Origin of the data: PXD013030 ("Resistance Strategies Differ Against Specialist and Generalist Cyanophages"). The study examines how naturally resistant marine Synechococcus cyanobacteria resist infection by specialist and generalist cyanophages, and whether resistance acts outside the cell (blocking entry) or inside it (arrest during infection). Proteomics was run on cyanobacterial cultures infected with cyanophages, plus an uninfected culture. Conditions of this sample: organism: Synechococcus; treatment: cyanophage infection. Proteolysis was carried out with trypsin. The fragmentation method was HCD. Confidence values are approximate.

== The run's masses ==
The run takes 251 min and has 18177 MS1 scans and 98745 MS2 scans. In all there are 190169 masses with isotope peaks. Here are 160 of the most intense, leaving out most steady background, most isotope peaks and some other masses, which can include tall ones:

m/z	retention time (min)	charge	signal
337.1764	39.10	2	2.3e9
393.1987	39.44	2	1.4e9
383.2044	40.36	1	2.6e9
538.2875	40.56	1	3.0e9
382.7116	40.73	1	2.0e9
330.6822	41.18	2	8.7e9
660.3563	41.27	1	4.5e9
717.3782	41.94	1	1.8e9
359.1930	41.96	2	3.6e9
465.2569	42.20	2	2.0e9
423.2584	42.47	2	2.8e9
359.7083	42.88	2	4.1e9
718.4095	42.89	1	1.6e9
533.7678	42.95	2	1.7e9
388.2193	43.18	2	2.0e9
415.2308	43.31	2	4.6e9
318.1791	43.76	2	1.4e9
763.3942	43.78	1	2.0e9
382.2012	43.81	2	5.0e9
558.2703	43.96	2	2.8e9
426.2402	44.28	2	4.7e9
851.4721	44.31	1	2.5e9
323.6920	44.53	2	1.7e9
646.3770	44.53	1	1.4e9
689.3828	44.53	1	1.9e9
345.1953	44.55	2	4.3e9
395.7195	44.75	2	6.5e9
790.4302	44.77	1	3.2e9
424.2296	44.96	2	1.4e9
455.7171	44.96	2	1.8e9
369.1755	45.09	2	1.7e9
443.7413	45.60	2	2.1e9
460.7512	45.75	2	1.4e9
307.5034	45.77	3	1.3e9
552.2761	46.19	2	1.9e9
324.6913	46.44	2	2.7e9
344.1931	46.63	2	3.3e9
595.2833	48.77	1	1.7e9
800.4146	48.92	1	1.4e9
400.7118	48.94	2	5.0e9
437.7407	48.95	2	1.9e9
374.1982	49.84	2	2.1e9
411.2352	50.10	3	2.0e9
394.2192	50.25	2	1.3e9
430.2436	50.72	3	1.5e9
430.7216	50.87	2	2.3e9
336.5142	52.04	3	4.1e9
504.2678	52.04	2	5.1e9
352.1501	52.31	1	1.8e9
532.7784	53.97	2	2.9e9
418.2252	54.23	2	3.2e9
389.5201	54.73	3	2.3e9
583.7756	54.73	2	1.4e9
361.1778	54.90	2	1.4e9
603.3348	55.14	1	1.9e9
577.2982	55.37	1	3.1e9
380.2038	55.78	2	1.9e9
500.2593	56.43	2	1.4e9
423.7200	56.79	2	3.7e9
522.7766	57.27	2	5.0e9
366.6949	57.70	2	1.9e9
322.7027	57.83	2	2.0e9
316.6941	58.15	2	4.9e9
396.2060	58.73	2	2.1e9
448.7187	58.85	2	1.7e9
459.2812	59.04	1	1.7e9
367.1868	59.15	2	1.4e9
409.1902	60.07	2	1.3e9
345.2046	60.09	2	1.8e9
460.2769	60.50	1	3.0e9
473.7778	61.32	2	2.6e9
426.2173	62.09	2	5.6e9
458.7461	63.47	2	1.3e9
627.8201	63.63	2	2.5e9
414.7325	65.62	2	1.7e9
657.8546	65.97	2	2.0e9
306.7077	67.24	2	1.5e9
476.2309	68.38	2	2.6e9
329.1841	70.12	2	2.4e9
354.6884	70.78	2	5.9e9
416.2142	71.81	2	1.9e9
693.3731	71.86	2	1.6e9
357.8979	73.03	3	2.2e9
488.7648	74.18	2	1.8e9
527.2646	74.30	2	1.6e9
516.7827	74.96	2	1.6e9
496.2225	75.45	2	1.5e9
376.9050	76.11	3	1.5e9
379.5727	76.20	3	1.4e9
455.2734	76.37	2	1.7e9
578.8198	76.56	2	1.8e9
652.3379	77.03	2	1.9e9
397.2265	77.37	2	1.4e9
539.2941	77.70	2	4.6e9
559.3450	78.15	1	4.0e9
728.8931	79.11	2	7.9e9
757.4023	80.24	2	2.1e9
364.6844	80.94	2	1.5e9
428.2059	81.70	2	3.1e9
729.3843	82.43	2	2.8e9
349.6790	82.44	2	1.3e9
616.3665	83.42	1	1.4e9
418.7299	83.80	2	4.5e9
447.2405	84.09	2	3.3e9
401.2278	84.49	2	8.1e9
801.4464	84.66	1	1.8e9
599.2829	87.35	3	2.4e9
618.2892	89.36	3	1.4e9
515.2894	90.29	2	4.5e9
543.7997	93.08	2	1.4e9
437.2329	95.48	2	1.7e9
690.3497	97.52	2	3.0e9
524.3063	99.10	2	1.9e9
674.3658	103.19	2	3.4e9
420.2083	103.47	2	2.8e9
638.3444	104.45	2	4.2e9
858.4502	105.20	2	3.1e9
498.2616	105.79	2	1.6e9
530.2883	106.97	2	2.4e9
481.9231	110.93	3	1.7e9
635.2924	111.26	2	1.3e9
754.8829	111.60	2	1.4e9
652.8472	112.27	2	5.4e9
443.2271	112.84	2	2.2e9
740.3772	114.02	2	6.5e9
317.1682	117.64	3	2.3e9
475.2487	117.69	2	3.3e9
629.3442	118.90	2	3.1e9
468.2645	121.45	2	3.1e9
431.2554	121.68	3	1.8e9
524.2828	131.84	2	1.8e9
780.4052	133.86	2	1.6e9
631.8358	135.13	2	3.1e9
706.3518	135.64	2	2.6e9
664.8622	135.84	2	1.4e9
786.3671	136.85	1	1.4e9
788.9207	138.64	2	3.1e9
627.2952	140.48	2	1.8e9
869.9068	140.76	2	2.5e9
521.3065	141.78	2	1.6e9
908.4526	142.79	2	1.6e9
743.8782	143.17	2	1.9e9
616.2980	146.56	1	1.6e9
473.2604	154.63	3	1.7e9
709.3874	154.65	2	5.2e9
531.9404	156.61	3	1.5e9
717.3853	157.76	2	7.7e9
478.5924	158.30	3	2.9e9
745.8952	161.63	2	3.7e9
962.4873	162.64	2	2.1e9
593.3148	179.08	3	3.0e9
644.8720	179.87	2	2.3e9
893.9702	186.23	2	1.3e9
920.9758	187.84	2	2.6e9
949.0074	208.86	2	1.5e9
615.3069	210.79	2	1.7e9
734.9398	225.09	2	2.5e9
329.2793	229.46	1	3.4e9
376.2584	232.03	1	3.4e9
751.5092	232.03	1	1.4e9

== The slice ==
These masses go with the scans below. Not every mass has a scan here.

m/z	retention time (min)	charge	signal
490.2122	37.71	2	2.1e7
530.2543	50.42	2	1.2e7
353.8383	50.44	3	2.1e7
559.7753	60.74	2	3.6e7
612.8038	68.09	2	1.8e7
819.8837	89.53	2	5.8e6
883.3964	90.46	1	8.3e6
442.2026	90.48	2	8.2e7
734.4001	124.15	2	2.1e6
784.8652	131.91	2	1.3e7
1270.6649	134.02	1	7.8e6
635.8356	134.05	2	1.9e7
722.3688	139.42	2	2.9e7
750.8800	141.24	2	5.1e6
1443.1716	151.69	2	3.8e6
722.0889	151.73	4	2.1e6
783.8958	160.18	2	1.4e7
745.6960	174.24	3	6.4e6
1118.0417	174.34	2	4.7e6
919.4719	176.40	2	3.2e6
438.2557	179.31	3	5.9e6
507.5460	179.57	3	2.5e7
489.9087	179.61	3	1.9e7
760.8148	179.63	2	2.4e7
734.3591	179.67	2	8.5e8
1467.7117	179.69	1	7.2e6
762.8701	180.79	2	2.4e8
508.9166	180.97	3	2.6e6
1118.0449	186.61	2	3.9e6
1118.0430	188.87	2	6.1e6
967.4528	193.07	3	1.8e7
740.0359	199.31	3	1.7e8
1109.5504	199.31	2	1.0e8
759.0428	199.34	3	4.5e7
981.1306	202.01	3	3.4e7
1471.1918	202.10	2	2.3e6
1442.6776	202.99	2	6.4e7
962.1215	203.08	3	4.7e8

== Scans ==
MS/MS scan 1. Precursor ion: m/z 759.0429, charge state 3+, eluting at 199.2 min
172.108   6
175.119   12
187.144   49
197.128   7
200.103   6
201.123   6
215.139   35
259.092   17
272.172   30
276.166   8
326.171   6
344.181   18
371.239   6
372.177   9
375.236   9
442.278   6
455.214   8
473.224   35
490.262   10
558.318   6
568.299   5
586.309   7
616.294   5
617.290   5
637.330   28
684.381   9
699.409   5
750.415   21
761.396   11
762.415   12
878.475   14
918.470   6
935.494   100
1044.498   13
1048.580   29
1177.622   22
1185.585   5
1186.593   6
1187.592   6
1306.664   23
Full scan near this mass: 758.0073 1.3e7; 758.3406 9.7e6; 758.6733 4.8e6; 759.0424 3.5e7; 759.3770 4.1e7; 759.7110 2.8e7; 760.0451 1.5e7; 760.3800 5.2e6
Possible peptides:
* [Carbamidomethyl]-AAGMNLFQTVDSDALNQAVPR [25%]
Peak identities:
172.108: a_2
175.119: y_1
200.103: b_2
272.172: y_2
371.239: y_3
442.278: y_4
490.262: int LFQT
684.381: y_6
1185.585: y_11
1186.593: y_11 iso1
1187.592: y_11 iso2

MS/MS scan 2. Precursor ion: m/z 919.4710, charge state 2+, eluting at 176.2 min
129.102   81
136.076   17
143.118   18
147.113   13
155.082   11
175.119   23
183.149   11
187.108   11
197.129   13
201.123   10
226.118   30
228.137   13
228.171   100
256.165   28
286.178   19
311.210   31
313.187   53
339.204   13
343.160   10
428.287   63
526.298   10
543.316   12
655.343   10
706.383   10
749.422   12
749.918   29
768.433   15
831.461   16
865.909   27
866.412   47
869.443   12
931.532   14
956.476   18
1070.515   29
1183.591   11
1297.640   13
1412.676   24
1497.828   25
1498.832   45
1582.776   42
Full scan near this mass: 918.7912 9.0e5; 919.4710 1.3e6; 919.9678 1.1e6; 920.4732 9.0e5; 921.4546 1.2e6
Possible peptides:
* [Carbamidomethyl]-VVGLDNLNSYYDPALK [65%]
Peak identities:
129.102: a_1
136.076: immonium Y
147.113: y_1
228.171: a_2
256.165: b_2
313.187: b_3
343.160: int LDN
428.287: y_4
543.316: y_5
655.343: b_6
706.383: y_6
768.433: b_7
869.443: y_7
956.476: y_8
1070.515: y_9
1183.591: y_10
1297.640: y_11
1412.676: y_12
1582.776: y_14

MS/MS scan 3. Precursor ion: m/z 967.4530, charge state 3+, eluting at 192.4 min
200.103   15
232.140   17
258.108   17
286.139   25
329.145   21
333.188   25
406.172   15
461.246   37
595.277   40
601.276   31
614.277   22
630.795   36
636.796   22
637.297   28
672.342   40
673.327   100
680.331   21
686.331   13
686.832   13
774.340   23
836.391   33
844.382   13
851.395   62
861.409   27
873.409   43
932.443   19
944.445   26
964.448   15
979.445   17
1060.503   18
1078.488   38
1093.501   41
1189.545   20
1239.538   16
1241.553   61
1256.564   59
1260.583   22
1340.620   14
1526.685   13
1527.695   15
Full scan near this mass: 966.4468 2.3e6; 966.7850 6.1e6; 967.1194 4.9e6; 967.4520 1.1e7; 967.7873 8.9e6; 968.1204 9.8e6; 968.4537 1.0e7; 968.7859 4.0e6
Possible peptides: no confident match

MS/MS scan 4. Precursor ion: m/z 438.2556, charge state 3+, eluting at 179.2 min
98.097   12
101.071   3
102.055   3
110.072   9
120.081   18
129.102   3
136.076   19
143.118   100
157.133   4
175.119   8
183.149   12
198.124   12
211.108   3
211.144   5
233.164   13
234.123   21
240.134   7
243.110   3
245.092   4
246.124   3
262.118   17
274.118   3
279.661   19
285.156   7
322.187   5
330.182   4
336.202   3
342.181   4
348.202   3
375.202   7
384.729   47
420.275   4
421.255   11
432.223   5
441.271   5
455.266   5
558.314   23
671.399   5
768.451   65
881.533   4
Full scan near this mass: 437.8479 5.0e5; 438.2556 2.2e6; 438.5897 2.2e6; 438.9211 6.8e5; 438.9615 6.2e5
Possible peptides:
* [Carbamidomethyl]-LNFIPIHVFR [70%]
Peak identities:
110.072: immonium H
120.081: immonium F
143.118: a_1
175.119: y_1
183.149: int IP-CO
211.144: int IP
234.123: int NF-CO
262.118: int NF
279.661: y_4++
285.156: b_2
322.187: y_2
336.202: y_5++
348.202: int PIH
375.202: int NFI
384.729: y_6++
421.255: y_3
432.223: b_3
441.271: y_7++
558.314: y_4
671.399: y_5
768.451: y_6
881.533: y_7

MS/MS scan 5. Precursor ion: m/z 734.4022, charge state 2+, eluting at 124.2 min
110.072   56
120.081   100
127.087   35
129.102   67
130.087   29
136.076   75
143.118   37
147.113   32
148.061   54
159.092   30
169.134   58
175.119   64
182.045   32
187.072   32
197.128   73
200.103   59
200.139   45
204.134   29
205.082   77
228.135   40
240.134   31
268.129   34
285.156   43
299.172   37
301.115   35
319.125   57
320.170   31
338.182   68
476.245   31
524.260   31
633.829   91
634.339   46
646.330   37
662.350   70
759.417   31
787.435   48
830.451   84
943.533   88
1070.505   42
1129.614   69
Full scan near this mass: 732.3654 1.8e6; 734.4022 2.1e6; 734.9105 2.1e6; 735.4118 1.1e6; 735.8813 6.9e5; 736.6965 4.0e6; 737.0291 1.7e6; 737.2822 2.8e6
Possible peptides:
* LSHWLALTQNQR selected as M+1 [99%]
Peak identities:
110.072: immonium H
159.092: immonium W
175.119: y_1
320.170: b_3-H2O
338.182: b_3
524.260: b_4
646.330: y_5
759.417: y_6
830.451: y_7
943.533: y_8
1129.614: y_9

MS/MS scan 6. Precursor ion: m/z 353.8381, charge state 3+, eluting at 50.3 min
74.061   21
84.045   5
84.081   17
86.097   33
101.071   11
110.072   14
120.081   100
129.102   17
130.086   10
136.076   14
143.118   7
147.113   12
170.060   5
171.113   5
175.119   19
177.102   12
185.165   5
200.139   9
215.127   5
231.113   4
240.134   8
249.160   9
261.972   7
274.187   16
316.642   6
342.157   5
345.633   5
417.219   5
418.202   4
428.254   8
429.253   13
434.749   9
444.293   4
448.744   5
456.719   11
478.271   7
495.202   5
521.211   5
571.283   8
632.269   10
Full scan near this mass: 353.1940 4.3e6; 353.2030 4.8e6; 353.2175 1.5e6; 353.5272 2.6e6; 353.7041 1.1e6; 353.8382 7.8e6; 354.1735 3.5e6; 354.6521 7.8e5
Possible peptides:
* FGFHGHTEK [98%]
Peak identities:
74.061: y_1++
84.045: immonium E-H2O
84.081: immonium K-NH3
110.072: immonium H
120.081: immonium F
129.102: y_1-H2O
130.086: y_1-NH3
147.113: y_1
177.102: a_2
342.157: b_6++
456.719: y_8++
571.283: y_5

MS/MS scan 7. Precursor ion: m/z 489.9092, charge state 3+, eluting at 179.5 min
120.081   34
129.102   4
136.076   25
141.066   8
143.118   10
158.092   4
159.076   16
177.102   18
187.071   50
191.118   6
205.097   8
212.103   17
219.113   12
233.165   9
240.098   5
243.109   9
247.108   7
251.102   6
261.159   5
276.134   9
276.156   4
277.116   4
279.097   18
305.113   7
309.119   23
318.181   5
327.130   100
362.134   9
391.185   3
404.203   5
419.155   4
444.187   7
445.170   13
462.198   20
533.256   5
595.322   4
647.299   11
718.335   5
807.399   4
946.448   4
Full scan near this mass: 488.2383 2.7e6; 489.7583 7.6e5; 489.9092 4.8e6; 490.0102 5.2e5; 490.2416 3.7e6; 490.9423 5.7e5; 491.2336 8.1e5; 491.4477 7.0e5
Possible peptides:
* GFAFVDLANAADEK [99%]
Peak identities:
120.081: immonium F
129.102: y_1-H2O
177.102: a_2
205.097: b_2
276.134: b_3
276.156: y_2
391.185: y_3
533.256: y_5
647.299: y_6
718.335: y_7
946.448: y_9

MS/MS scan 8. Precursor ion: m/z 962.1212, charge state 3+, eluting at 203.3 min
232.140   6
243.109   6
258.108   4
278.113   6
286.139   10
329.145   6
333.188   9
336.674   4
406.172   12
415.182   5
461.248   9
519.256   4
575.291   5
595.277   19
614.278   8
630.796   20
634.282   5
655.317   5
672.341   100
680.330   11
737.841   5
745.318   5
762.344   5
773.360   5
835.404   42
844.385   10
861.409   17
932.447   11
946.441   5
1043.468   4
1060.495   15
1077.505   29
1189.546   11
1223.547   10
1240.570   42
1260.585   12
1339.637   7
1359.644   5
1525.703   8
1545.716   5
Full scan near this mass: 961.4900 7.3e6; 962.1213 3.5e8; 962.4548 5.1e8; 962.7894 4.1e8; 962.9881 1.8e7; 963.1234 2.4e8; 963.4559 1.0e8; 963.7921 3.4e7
Possible peptides:
* LAGNYDQVAQEAVDAVYNQYPNGATGR [99%]
Peak identities:
232.140: y_2
243.109: int NQ
258.108: int QE
278.113: int NY
286.139: int AVD
329.145: int AQE
333.188: y_3
336.674: y_7++
406.172: int YNQ
415.182: int EAVD
461.248: y_5
519.256: b_5
575.291: y_6
634.282: b_6
655.317: y_7-NH3
672.341: y_7
745.318: b_7-NH3
762.344: b_7
835.404: y_8
844.385: b_8-NH3
861.409: b_8
932.447: b_9
946.441: y_9-NH3
1060.495: b_10
1077.505: y_10
1189.546: b_11
1223.547: y_11-NH3
1240.570: y_11
1260.585: b_12
1339.637: y_12
1359.644: b_13
1525.703: y_14
1545.716: b_15

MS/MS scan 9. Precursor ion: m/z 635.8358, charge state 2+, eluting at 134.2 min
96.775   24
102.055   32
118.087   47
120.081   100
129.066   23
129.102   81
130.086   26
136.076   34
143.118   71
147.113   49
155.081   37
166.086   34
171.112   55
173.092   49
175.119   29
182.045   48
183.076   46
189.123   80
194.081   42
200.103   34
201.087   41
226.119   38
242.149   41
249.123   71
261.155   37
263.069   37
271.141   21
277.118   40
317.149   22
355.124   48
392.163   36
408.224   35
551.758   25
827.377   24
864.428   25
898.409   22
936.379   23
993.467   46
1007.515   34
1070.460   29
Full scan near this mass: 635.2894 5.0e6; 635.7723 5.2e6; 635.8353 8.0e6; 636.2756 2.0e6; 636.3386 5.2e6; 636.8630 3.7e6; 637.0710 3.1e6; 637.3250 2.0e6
Possible peptides:
* GLAESSPQLAGAAV [90%]
Peak identities:
102.055: immonium E
118.087: y_1
143.118: a_2
171.112: b_2
189.123: y_2
242.149: b_3

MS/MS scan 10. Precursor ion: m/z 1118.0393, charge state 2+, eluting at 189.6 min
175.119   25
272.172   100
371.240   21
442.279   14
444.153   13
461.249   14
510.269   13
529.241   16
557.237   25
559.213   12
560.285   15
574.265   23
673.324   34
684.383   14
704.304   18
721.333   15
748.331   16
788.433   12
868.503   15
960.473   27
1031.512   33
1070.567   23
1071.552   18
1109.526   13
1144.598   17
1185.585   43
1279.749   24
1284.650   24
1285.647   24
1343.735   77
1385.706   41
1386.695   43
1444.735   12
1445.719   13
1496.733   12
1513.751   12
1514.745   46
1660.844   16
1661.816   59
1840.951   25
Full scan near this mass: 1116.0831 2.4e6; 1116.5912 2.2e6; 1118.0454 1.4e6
Possible peptides:
* AAGM[Oxidation]NLFQ[Deamidated]TVDSDALNQAVPR [95%]
Peak identities:
175.119: y_1
272.172: y_2
371.240: y_3
442.279: y_4
444.153: b_5-NH3
510.269: b_6-CH4SO
557.237: b_6-NH3
574.265: b_6
684.383: y_6
704.304: b_7-NH3
721.333: b_7
868.503: y_8
1070.567: y_10
1109.526: p-NH3++
1185.585: y_11
1284.650: y_12
1285.647: y_12 iso1
1385.706: y_13
1496.733: y_14-H2O
1514.745: y_14
1661.816: y_15

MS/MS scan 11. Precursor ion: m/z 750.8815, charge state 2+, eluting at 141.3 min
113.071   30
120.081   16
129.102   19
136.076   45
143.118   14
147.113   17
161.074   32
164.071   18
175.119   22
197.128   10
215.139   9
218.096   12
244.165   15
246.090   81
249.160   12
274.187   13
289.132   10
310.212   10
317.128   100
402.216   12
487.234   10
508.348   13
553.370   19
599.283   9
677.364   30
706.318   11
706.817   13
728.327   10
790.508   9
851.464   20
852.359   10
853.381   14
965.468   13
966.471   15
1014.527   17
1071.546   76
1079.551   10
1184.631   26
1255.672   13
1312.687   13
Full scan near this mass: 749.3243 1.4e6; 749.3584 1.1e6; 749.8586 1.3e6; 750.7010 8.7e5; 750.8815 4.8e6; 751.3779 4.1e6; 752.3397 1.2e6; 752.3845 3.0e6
Possible peptides:
* [Carbamidomethyl]-MGAIGYVNQSYIK [75%]
* M[Carbamidomethyl]GAIGYVNQSYIK [10%]
Peak identities (best match):
129.102: y_1-H2O
136.076: immonium Y
147.113: y_1
161.074: a_1
218.096: a_2
246.090: b_2
289.132: a_3
317.128: b_3
487.234: b_5
851.464: y_7
1014.527: y_8
1071.546: y_9
1184.631: y_10
1255.672: y_11
1312.687: y_12

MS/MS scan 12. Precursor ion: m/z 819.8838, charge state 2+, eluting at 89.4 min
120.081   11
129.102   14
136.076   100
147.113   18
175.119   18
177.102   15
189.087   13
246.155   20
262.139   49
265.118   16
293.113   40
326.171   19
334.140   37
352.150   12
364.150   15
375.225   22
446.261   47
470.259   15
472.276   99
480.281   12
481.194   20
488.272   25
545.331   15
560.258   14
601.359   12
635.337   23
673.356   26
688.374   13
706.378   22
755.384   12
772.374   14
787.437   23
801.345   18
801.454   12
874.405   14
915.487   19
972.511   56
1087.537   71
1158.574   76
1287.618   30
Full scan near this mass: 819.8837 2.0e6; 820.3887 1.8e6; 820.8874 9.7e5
Possible peptides:
* TSYEADGGANQVAIDK [99%]
Peak identities:
129.102: y_1-H2O
136.076: immonium Y
147.113: y_1
189.087: b_2
262.139: y_2
265.118: int YE-CO
293.113: int YE
334.140: b_3-H2O
352.150: b_3
364.150: int YEA
375.225: y_3
446.261: y_4
481.194: b_4
545.331: y_5
787.437: y_7
915.487: y_9
972.511: y_10
1087.537: y_11
1158.574: y_12
1287.618: y_13

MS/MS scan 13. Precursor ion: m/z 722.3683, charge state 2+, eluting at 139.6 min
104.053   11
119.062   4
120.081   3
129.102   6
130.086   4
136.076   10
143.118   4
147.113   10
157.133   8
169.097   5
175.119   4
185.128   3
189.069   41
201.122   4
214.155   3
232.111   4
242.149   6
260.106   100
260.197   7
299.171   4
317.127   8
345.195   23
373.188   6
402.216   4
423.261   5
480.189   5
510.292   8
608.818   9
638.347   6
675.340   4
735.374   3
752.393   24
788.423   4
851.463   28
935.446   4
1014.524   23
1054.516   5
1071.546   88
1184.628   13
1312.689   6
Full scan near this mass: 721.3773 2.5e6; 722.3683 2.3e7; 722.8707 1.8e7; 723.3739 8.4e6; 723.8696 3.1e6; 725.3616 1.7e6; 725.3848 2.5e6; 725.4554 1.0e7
Possible peptides:
* MGAIGYVNQSYIK [99%]
Peak identities:
104.053: immonium M
129.102: y_1-H2O
130.086: y_1-NH3
136.076: immonium Y
147.113: y_1
157.133: int AI-CO
185.128: int AI
189.069: b_2
232.111: a_3
242.149: int GAI
260.106: b_3
260.197: y_2
299.171: int GAIG
345.195: a_4
373.188: b_4
423.261: y_3
510.292: y_4
638.347: y_5
752.393: y_6
851.463: y_7
1014.524: y_8
1054.516: y_9-NH3
1071.546: y_9
1184.628: y_10
1312.689: y_12

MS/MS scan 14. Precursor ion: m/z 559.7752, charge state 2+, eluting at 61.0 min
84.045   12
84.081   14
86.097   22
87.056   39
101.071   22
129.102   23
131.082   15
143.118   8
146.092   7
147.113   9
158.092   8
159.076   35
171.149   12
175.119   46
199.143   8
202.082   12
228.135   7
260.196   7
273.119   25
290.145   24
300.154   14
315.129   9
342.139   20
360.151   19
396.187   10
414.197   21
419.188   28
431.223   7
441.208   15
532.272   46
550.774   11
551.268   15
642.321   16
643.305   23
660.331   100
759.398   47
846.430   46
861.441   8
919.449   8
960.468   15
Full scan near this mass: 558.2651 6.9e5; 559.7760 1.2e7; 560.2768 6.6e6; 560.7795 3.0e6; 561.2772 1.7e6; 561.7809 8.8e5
Possible peptides:
* TGNSVQLEDR [99%]
Peak identities:
84.045: immonium E-H2O
86.097: immonium L/I
87.056: immonium N
101.071: immonium Q
131.082: a_2
158.092: y_1-NH3
159.076: b_2
175.119: y_1
202.082: int NS
228.135: int VQ
273.119: b_3
290.145: y_2
342.139: b_4-H2O
360.151: b_4
419.188: y_3
441.208: b_5-H2O
532.272: y_4
550.774: p-H2O++
642.321: y_5-H2O
643.305: y_5-NH3
660.331: y_5
759.398: y_6
846.430: y_7
960.468: y_8

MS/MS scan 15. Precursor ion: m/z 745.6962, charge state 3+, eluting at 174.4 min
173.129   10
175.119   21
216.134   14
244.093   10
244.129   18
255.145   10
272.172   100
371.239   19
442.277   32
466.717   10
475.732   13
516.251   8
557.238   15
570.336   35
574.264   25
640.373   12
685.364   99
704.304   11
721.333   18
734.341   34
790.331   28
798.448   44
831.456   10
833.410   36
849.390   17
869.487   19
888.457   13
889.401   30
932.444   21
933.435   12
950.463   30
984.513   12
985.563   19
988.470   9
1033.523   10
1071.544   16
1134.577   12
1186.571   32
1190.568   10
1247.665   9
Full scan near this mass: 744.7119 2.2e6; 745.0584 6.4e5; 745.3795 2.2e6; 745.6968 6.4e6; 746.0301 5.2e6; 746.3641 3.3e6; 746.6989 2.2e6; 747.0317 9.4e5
The same neutral mass as scan 10, at another charge, but 15 min earlier. A modification may sit on another residue here, which would move the fragments between the two sites. The peaks in common include that scan's b_6, b_7, y_1, y_2, y_3 and y_4.
Possible peptides:
* AAGM[Oxidation]NLFQTVDSDALN[Deamidated]QAVPR [98%]
Peak identities:
175.119: y_1
244.093: int N[Deamidated]Q
255.145: y_2-NH3
272.172: y_2
371.239: y_3
442.277: y_4
557.238: b_6-NH3
570.336: y_5
574.264: b_6
685.364: y_6
704.304: b_7-NH3
721.333: b_7
798.448: y_7
849.390: b_8
869.487: y_8
984.513: y_9
1071.544: y_10
1186.571: y_11

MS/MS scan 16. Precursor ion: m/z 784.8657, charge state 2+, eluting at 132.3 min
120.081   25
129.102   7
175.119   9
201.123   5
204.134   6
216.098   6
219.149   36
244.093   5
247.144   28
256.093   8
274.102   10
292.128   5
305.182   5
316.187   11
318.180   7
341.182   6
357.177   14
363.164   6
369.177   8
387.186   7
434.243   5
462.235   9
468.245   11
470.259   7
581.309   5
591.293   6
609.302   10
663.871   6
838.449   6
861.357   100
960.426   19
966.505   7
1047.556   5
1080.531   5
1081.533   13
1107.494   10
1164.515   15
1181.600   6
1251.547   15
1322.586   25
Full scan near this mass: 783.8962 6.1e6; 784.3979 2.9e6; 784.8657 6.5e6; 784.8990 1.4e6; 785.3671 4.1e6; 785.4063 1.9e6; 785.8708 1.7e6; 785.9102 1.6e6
Possible peptides:
* FVASGFVPESDEER [99%]
Peak identities:
120.081: immonium F
175.119: y_1
216.098: int ASG
219.149: a_2
247.144: b_2
292.128: int SGF
318.180: b_3
363.164: int ASGF
462.235: b_5
581.309: a_6
591.293: b_6-H2O
609.302: b_6
861.357: y_7
960.426: y_8
1107.494: y_9
1164.515: y_10
1251.547: y_11
1322.586: y_12

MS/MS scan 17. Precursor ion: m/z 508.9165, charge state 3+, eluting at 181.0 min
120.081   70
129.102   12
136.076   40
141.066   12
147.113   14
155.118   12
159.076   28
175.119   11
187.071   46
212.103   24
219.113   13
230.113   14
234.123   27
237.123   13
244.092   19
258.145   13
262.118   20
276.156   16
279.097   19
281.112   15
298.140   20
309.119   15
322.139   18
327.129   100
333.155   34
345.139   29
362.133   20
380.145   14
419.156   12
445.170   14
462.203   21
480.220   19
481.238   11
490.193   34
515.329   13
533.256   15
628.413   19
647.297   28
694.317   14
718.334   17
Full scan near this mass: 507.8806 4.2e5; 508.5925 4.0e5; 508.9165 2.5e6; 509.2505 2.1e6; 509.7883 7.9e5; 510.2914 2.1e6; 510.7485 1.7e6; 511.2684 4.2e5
Compared with scan 7, this peptide measures about 57.02 Da heavier. The peaks in common include scan 7's y_2, y_5, y_6 and y_7. Moved by the same mass: that scan's b_2 to 262.118, b_3 to 333.155.
Possible peptides:
* [Carbamidomethyl]-GFAFVDLANAADEK [70%]
Peak identities:
120.081: immonium F
129.102: y_1-H2O
147.113: y_1
234.123: a_2
258.145: y_2-H2O
262.118: b_2
276.156: y_2
333.155: b_3
480.220: b_4
533.256: y_5
647.297: y_6
694.317: b_6
718.334: y_7

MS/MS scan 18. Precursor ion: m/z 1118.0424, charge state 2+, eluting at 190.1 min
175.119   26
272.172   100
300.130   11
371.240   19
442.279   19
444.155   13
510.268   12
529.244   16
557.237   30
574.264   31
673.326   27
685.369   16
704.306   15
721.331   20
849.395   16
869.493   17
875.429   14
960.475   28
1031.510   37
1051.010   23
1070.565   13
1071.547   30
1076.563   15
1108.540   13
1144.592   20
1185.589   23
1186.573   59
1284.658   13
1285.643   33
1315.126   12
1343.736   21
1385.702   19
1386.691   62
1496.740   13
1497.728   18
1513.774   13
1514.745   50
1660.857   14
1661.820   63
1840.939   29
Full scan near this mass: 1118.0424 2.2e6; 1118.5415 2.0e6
Same neutral mass as scan 15, in a different charge state, but 16 min later. Recurring here: scan 15's y_1, y_2, y_3, y_4, y_6, y_8, y_10 and y_11.
Possible peptides:
* AAGM[Oxidation]NLFQTVDSDALN[Deamidated]QAVPR [65%]
* AAGM[Oxidation]NLFQTVDSDALNQ[Deamidated]AVPR [30%]
Peak identities (best match):
175.119: y_1
272.172: y_2
371.240: y_3
442.279: y_4
444.155: b_5-NH3
510.268: b_6-CH4SO
557.237: b_6-NH3
574.264: b_6
685.369: y_6
704.306: b_7-NH3
721.331: b_7
849.395: b_8
869.493: y_8
1031.510: b_10-H2O
1071.547: y_10
1186.573: y_11
1285.643: y_12
1386.691: y_13
1496.740: y_14-H2O
1497.728: y_14-NH3
1514.745: y_14
1661.820: y_15

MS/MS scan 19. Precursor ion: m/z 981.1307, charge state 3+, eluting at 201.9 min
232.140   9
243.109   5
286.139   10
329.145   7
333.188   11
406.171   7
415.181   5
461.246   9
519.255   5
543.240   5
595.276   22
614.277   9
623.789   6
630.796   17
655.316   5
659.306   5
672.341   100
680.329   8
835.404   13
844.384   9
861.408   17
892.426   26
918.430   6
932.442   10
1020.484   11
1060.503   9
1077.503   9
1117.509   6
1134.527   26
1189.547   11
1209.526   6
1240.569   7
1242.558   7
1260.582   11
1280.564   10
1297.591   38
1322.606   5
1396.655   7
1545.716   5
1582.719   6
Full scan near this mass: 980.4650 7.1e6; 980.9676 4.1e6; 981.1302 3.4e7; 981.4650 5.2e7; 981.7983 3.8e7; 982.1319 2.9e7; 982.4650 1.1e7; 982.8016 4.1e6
Possible peptides: none found

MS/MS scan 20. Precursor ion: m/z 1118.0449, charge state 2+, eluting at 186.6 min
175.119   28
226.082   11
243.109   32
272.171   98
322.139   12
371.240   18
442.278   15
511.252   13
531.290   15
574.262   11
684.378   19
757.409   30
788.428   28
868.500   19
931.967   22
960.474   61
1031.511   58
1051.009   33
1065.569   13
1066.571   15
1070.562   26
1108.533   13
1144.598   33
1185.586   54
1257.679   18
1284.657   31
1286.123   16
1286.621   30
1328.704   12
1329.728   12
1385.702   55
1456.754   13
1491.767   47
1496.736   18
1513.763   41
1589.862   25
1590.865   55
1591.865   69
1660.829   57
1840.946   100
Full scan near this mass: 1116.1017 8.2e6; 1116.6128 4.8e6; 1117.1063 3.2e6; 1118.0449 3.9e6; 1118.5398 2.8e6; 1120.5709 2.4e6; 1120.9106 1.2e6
Possible peptides:
* AAGM[Oxidation]NLFQTVDSDALNQAVPR selected as M+1 [90%]
Peak identities:
175.119: y_1
243.109: int NQ
272.171: y_2
371.240: y_3
442.278: y_4
574.262: b_6
684.378: y_6
868.500: y_8
1070.562: y_10
1108.533: p-H2O++
1185.586: y_11
1284.657: y_12
1385.702: y_13
1496.736: y_14-NH3
1513.763: y_14
1660.829: y_15

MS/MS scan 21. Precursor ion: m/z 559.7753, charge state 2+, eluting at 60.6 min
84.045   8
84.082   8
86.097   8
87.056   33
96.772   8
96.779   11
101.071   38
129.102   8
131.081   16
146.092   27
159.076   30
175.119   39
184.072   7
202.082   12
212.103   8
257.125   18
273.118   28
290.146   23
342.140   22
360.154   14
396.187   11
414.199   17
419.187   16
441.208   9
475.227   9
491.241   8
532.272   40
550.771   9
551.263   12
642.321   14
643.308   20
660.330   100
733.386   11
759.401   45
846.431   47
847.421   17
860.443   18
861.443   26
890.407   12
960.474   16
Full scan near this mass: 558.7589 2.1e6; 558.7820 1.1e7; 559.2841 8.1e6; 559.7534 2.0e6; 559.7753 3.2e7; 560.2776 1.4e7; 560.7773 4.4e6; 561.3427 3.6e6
Same precursor as scan 14 and at about the same time. The peaks in common include scan 14's y_1, y_2, y_3, y_4, y_5, y_6, y_7 and y_8.
Possible peptides:
* TGNSVQLEDR [99%]
Peak identities:
84.045: immonium E-H2O
86.097: immonium L/I
87.056: immonium N
101.071: immonium Q
131.081: a_2
159.076: b_2
175.119: y_1
184.072: int NS-H2O
202.082: int NS
273.118: b_3
290.146: y_2
342.140: b_4-H2O
360.154: b_4
419.187: y_3
441.208: b_5-H2O
532.272: y_4
550.771: p-H2O++
551.263: p-NH3++
642.321: y_5-H2O
643.308: y_5-NH3
660.330: y_5
759.401: y_6
846.431: y_7
960.474: y_8

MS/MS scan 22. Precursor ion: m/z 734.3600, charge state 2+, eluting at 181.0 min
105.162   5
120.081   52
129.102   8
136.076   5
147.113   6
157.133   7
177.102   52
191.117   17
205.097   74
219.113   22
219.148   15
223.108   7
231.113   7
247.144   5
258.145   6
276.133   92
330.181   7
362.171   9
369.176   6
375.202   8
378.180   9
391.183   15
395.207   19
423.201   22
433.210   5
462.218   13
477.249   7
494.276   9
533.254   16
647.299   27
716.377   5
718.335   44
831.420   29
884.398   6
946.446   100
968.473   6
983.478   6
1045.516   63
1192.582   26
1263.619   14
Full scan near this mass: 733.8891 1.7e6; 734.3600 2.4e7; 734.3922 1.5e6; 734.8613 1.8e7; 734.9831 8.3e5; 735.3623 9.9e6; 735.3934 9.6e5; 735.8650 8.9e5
Same neutral mass as scan 7, in a different charge state, but 2 min later. The peaks in common include scan 7's b_2, b_3, y_3, y_5, y_6, y_7 and y_9.
Possible peptides:
* GFAFVDLANAADEK [99%]
Peak identities:
120.081: immonium F
129.102: y_1-H2O
147.113: y_1
177.102: a_2
191.117: int FA-CO
205.097: b_2
219.113: int FA
219.148: int FV-CO
247.144: int FV
258.145: y_2-H2O
276.133: b_3
362.171: int FVD
391.183: y_3
395.207: a_4
423.201: b_4
433.210: int AFVD
462.218: y_4
533.254: y_5
647.299: y_6
718.335: y_7
831.420: y_8
946.446: y_9
1045.516: y_10
1263.619: y_12

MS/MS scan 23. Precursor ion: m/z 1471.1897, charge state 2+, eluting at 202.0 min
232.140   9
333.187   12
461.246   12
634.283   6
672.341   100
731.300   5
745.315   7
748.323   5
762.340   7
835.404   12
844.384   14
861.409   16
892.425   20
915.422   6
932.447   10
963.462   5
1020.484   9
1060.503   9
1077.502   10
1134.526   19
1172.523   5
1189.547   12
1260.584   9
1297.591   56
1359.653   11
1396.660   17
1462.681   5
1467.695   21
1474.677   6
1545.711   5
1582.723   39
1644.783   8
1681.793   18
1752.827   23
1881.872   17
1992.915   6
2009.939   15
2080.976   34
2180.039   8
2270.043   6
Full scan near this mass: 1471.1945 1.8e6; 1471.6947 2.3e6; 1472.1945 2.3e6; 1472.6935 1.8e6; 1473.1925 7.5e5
Possible peptides: none found

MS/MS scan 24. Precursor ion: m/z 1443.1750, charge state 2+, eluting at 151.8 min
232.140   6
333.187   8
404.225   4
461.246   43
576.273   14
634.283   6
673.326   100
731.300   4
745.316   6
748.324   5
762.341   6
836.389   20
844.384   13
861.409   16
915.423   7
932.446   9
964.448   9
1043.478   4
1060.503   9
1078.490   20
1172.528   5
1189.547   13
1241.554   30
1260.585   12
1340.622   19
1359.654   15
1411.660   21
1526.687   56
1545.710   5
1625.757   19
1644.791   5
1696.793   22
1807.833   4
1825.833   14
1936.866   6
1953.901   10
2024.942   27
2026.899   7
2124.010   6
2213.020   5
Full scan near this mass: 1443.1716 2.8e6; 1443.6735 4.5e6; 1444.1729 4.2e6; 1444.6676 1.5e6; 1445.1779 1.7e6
Against scan 8, this peptide measures about 0.99 Da heavier. Recurring here: scan 8's b_10, b_11, b_12, b_13, b_15, y_2, y_3 and y_5. Moved by the same mass: that scan's y_6 to 576.273, y_7 to 673.326, y_8 to 836.389, y_10 to 1078.490, y_11 to 1241.554.
Possible peptides:
* LAGNYDQVAQEAVDAVYNQYPN[Deamidated]GATGR [99%]
Peak identities:
232.140: y_2
333.187: y_3
404.225: y_4
461.246: y_5
576.273: y_6
634.283: b_6
673.326: y_7
745.316: b_7-NH3
762.341: b_7
836.389: y_8
844.384: b_8-NH3
861.409: b_8
915.423: b_9-NH3
932.446: b_9
964.448: y_9
1043.478: b_10-NH3
1060.503: b_10
1078.490: y_10
1172.528: b_11-NH3
1189.547: b_11
1241.554: y_11
1260.585: b_12
1340.622: y_12
1359.654: b_13
1411.660: y_13
1526.687: y_14
1545.710: b_15
1625.757: y_15
1644.791: b_16
1696.793: y_16
1807.833: b_17
1825.833: y_17
1936.866: y_18-NH3
1953.901: y_18
2024.942: y_19
2124.010: y_20
2213.020: b_20

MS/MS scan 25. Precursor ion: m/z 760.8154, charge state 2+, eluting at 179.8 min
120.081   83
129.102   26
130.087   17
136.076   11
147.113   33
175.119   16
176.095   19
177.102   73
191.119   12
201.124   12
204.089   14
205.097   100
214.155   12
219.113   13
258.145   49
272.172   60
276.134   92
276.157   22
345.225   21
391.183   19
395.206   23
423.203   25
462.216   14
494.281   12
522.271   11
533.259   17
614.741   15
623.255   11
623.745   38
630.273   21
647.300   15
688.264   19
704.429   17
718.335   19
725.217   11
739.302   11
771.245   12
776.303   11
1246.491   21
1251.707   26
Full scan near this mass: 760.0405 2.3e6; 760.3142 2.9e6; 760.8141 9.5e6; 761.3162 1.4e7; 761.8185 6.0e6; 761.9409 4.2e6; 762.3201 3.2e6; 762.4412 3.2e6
Compared with scan 7, this peptide measures about 52.91 Da heavier. Recurring here: that scan's b_2, b_3, y_2, y_3, y_5, y_6 and y_7.
Possible peptides:
* GFAFVDLANAADEK with an iron(III) ion in place of three protons (+52.911 Da) (unlocalised) [90%]
Peak identities:
120.081: immonium F
129.102: y_1-H2O
130.087: y_1-NH3
147.113: y_1
177.102: a_2
191.119: int FA-CO
205.097: b_2
219.113: int FA
258.145: y_2-H2O
276.134: b_3
276.157: y_2
391.183: y_3
395.206: a_4
423.203: b_4
462.216: y_4
522.271: b_5
533.259: y_5
614.741: y_11-NH3++
623.255: y_11++
630.273: y_6-NH3
647.300: y_6
718.335: y_7

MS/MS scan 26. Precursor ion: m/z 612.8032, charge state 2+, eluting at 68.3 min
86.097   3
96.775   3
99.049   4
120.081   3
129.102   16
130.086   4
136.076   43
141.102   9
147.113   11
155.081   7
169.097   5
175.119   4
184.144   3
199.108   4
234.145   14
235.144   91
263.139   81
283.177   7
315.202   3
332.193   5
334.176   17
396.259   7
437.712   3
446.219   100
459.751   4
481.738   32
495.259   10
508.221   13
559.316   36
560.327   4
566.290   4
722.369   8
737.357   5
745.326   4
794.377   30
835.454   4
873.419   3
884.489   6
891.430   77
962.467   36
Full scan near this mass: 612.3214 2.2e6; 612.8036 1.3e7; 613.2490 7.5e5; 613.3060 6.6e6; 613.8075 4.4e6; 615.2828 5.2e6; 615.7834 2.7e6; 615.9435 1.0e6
Possible peptides:
* YVAPGGNAYGQK [99%]
Peak identities:
129.102: y_1-H2O
130.086: y_1-NH3
136.076: immonium Y
141.102: int AP-CO
147.113: y_1
155.081: int PG
169.097: int AP
235.144: a_2
263.139: b_2
332.193: y_3
334.176: b_3
446.219: y_9++
481.738: y_10++
495.259: y_4
566.290: y_5
737.357: y_7
794.377: y_8
891.430: y_9
962.467: y_10

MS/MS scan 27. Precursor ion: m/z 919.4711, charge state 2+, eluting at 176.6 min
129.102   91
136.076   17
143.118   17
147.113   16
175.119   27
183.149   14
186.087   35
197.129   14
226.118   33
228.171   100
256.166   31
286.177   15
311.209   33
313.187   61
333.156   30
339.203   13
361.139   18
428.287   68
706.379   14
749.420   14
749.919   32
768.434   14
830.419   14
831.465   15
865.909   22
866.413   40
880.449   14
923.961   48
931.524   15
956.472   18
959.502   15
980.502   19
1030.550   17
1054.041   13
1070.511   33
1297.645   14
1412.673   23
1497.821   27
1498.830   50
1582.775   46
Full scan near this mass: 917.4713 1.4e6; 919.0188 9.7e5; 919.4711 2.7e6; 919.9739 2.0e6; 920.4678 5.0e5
Possible peptides:
* [Carbamidomethyl]-VVGLDNLNSYYDPALK [60%]
Peak identities:
129.102: a_1
136.076: immonium Y
147.113: y_1
228.171: a_2
256.166: b_2
313.187: b_3
428.287: y_4
706.379: y_6
956.472: y_8
1070.511: y_9
1297.645: y_11
1412.673: y_12
1582.775: y_14

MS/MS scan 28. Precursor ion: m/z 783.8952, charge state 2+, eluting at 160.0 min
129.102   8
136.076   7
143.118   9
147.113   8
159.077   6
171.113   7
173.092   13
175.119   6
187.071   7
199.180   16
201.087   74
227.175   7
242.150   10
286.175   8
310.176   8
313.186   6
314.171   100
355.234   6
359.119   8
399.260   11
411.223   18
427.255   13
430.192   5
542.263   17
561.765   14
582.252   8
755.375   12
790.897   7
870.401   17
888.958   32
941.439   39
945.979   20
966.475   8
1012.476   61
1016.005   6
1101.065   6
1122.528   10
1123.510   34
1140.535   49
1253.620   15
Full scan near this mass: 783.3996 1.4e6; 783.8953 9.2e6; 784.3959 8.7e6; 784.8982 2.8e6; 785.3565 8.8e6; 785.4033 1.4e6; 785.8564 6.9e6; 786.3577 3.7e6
Possible peptides:
* AELIQAADNVMTYK [99%]
Peak identities:
129.102: y_1-H2O
136.076: immonium Y
147.113: y_1
159.077: int AD-CO
173.092: a_2
187.071: int AD
199.180: int LI-CO
201.087: b_2
227.175: int LI
242.150: int IQ
286.175: a_3
310.176: y_2
313.186: int IQA
314.171: b_3
355.234: int LIQ
399.260: a_4
411.223: y_3
427.255: b_4
542.263: y_4
561.765: y_10-H2O++
755.375: y_6
870.401: y_7
941.439: y_8
1012.476: y_9
1122.528: y_10-H2O
1123.510: y_10-NH3
1140.535: y_10
1253.620: y_11

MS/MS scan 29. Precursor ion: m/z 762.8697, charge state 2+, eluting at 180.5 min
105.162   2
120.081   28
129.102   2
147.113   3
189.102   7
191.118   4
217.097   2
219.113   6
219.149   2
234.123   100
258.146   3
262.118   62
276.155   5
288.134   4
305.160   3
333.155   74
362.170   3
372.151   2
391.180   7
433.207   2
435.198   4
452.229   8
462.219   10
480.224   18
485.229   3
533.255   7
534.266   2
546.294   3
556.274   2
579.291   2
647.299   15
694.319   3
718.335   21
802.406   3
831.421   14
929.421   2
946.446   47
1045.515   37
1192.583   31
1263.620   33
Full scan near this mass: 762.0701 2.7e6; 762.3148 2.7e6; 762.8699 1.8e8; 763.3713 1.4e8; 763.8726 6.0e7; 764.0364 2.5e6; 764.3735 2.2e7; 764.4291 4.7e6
Against scan 7, the neutral mass is about 57.02 Da heavier. Shared peaks include scan 7's y_2, y_3, y_5, y_6, y_7 and y_9. Shifted by that mass: scan 7's b_2 to 262.118, b_3 to 333.155.
Possible peptides:
* [Carbamidomethyl]-GFAFVDLANAADEK [70%]
Peak identities:
120.081: immonium F
129.102: y_1-H2O
147.113: y_1
191.118: int FA-CO
219.113: int FA
234.123: a_2
258.146: y_2-H2O
262.118: b_2
276.155: y_2
305.160: a_3
333.155: b_3
362.170: int FVD
372.151: int NAAD
391.180: y_3
433.207: int AFVD
452.229: a_4
462.219: y_4
480.224: b_4
533.255: y_5
579.291: b_5
647.299: y_6
694.319: b_6
718.335: y_7
831.421: y_8
929.421: y_9-NH3
946.446: y_9
1045.515: y_10
1192.583: y_11
1263.620: y_12

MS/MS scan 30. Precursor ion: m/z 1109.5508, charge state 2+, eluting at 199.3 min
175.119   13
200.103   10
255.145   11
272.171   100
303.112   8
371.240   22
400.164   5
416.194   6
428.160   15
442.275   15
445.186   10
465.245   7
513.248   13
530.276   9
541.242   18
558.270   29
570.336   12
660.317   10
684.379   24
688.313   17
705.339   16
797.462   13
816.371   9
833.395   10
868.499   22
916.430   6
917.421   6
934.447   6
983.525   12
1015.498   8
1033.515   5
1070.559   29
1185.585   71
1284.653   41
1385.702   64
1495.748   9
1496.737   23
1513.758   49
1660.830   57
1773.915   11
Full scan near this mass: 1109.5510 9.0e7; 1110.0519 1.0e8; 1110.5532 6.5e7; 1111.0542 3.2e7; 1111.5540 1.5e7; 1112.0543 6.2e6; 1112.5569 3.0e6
Compared with scan 10, the neutral mass is about 16.98 Da lighter. The peaks in common include that scan's y_3, y_4, y_6, y_8, y_10, y_11, y_12 and y_13.
Possible peptides:
* AAGMNLFQTVDSDALNQAVPR [99%]
Peak identities:
175.119: y_1
200.103: b_3
255.145: y_2-NH3
272.171: y_2
303.112: int GMN
371.240: y_3
416.194: int GMNL
428.160: b_5-NH3
442.275: y_4
445.186: b_5
530.276: a_6
541.242: b_6-NH3
558.270: b_6
570.336: y_5
684.379: y_6
688.313: b_7-NH3
705.339: b_7
797.462: y_7
816.371: b_8-NH3
833.395: b_8
868.499: y_8
916.430: b_9-H2O
917.421: b_9-NH3
934.447: b_9
983.525: y_9
1015.498: b_10-H2O
1033.515: b_10
1070.559: y_10
1185.585: y_11
1284.653: y_12
1385.702: y_13
1495.748: y_14-H2O
1496.737: y_14-NH3
1513.758: y_14
1660.830: y_15
1773.915: y_16

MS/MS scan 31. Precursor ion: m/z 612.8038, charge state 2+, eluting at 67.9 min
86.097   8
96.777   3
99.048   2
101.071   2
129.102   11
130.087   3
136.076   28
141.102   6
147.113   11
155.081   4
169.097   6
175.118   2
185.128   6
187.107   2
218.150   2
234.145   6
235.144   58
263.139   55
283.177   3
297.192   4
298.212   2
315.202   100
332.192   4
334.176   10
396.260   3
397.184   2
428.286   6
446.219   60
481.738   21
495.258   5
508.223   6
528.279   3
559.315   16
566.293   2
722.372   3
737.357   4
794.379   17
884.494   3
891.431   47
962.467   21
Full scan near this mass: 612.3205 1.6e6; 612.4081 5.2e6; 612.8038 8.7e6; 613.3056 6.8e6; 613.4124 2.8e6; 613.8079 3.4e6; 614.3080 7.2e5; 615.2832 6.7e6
Same precursor as scan 26 and at about the same time. Shared peaks include scan 26's y_4, y_5, y_7, y_8, y_9, y_9++, y_10 and y_10++.
Possible peptides:
* YVAPGGNAYGQK [99%]
Peak identities:
101.071: immonium Q
129.102: y_1-H2O
130.087: y_1-NH3
136.076: immonium Y
141.102: int AP-CO
147.113: y_1
155.081: int PG
169.097: int AP
235.144: a_2
263.139: b_2
332.192: y_3
334.176: b_3
397.184: int PGGNA
446.219: y_9++
481.738: y_10++
495.258: y_4
566.293: y_5
737.357: y_7
794.379: y_8
891.431: y_9
962.467: y_10

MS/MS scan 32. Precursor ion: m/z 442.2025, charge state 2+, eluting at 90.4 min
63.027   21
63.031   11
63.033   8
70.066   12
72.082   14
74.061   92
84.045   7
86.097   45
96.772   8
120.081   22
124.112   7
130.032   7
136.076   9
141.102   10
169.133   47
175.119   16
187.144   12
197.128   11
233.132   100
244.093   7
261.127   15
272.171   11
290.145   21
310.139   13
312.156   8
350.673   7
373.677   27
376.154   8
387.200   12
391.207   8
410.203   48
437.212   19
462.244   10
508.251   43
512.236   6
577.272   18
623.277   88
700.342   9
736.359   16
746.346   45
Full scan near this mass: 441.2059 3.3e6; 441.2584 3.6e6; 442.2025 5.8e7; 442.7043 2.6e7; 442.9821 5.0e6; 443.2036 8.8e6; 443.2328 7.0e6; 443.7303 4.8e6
Possible peptides:
* M[Oxidation]LDAFS[Formyl]R [90%]
Peak identities:
86.097: immonium L/I
120.081: immonium F
175.119: y_1
197.128: b_2-CH4SO
233.132: a_2
261.127: b_2
290.145: y_2
312.156: b_3-CH4SO
376.154: b_3
410.203: p-CH4SO++
437.212: y_3
508.251: y_4
623.277: y_5
736.359: y_6

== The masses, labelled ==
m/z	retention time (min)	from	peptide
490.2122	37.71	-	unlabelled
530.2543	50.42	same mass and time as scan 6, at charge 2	FGFHGHTEK
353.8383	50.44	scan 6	FGFHGHTEK
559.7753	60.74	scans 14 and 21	TGNSVQLEDR
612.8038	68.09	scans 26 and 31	YVAPGGNAYGQK
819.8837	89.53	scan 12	TSYEADGGANQVAIDK
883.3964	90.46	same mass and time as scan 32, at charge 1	M[Oxidation]LDAFS[Formyl]R
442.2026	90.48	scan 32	M[Oxidation]LDAFS[Formyl]R
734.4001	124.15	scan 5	LSHWLALTQNQR selected as M+1
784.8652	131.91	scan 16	FVASGFVPESDEER
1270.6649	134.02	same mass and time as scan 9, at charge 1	GLAESSPQLAGAAV
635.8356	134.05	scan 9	GLAESSPQLAGAAV
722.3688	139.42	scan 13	MGAIGYVNQSYIK
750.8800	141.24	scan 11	[Carbamidomethyl]-MGAIGYVNQSYIK (site uncertain)
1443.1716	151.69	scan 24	LAGNYDQVAQEAVDAVYNQYPN[Deamidated]GATGR
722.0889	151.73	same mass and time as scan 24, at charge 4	LAGNYDQVAQEAVDAVYNQYPN[Deamidated]GATGR
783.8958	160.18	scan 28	AELIQAADNVMTYK
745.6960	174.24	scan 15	AAGM[Oxidation]NLFQTVDSDALN[Deamidated]QAVPR
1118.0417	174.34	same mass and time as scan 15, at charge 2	AAGM[Oxidation]NLFQTVDSDALN[Deamidated]QAVPR
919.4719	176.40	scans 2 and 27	[Carbamidomethyl]-VVGLDNLNSYYDPALK (uncertain)
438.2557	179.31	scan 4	[Carbamidomethyl]-LNFIPIHVFR (uncertain)
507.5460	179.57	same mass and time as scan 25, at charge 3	GFAFVDLANAADEK plus an iron(III) ion in place of three protons (+52.911 Da), site not determined
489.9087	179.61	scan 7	GFAFVDLANAADEK
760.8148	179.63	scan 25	GFAFVDLANAADEK plus an iron(III) ion in place of three protons (+52.911 Da), site not determined
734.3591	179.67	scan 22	GFAFVDLANAADEK
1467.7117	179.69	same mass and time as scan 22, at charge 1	GFAFVDLANAADEK
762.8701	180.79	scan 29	[Carbamidomethyl]-GFAFVDLANAADEK (uncertain)
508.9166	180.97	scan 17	[Carbamidomethyl]-GFAFVDLANAADEK (uncertain)
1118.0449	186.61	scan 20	AAGM[Oxidation]NLFQTVDSDALNQAVPR selected as M+1
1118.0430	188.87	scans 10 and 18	AAGM[Oxidation]NLFQ[Deamidated]TVDSDALNQAVPR
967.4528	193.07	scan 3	unlabelled
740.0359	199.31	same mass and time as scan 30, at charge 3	AAGMNLFQTVDSDALNQAVPR
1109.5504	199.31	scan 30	AAGMNLFQTVDSDALNQAVPR
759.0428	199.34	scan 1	[Carbamidomethyl]-AAGMNLFQTVDSDALNQAVPR (only a guess)
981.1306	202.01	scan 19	unlabelled
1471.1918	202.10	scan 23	unlabelled
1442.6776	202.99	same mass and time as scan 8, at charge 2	LAGNYDQVAQEAVDAVYNQYPNGATGR
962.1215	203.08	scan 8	LAGNYDQVAQEAVDAVYNQYPNGATGR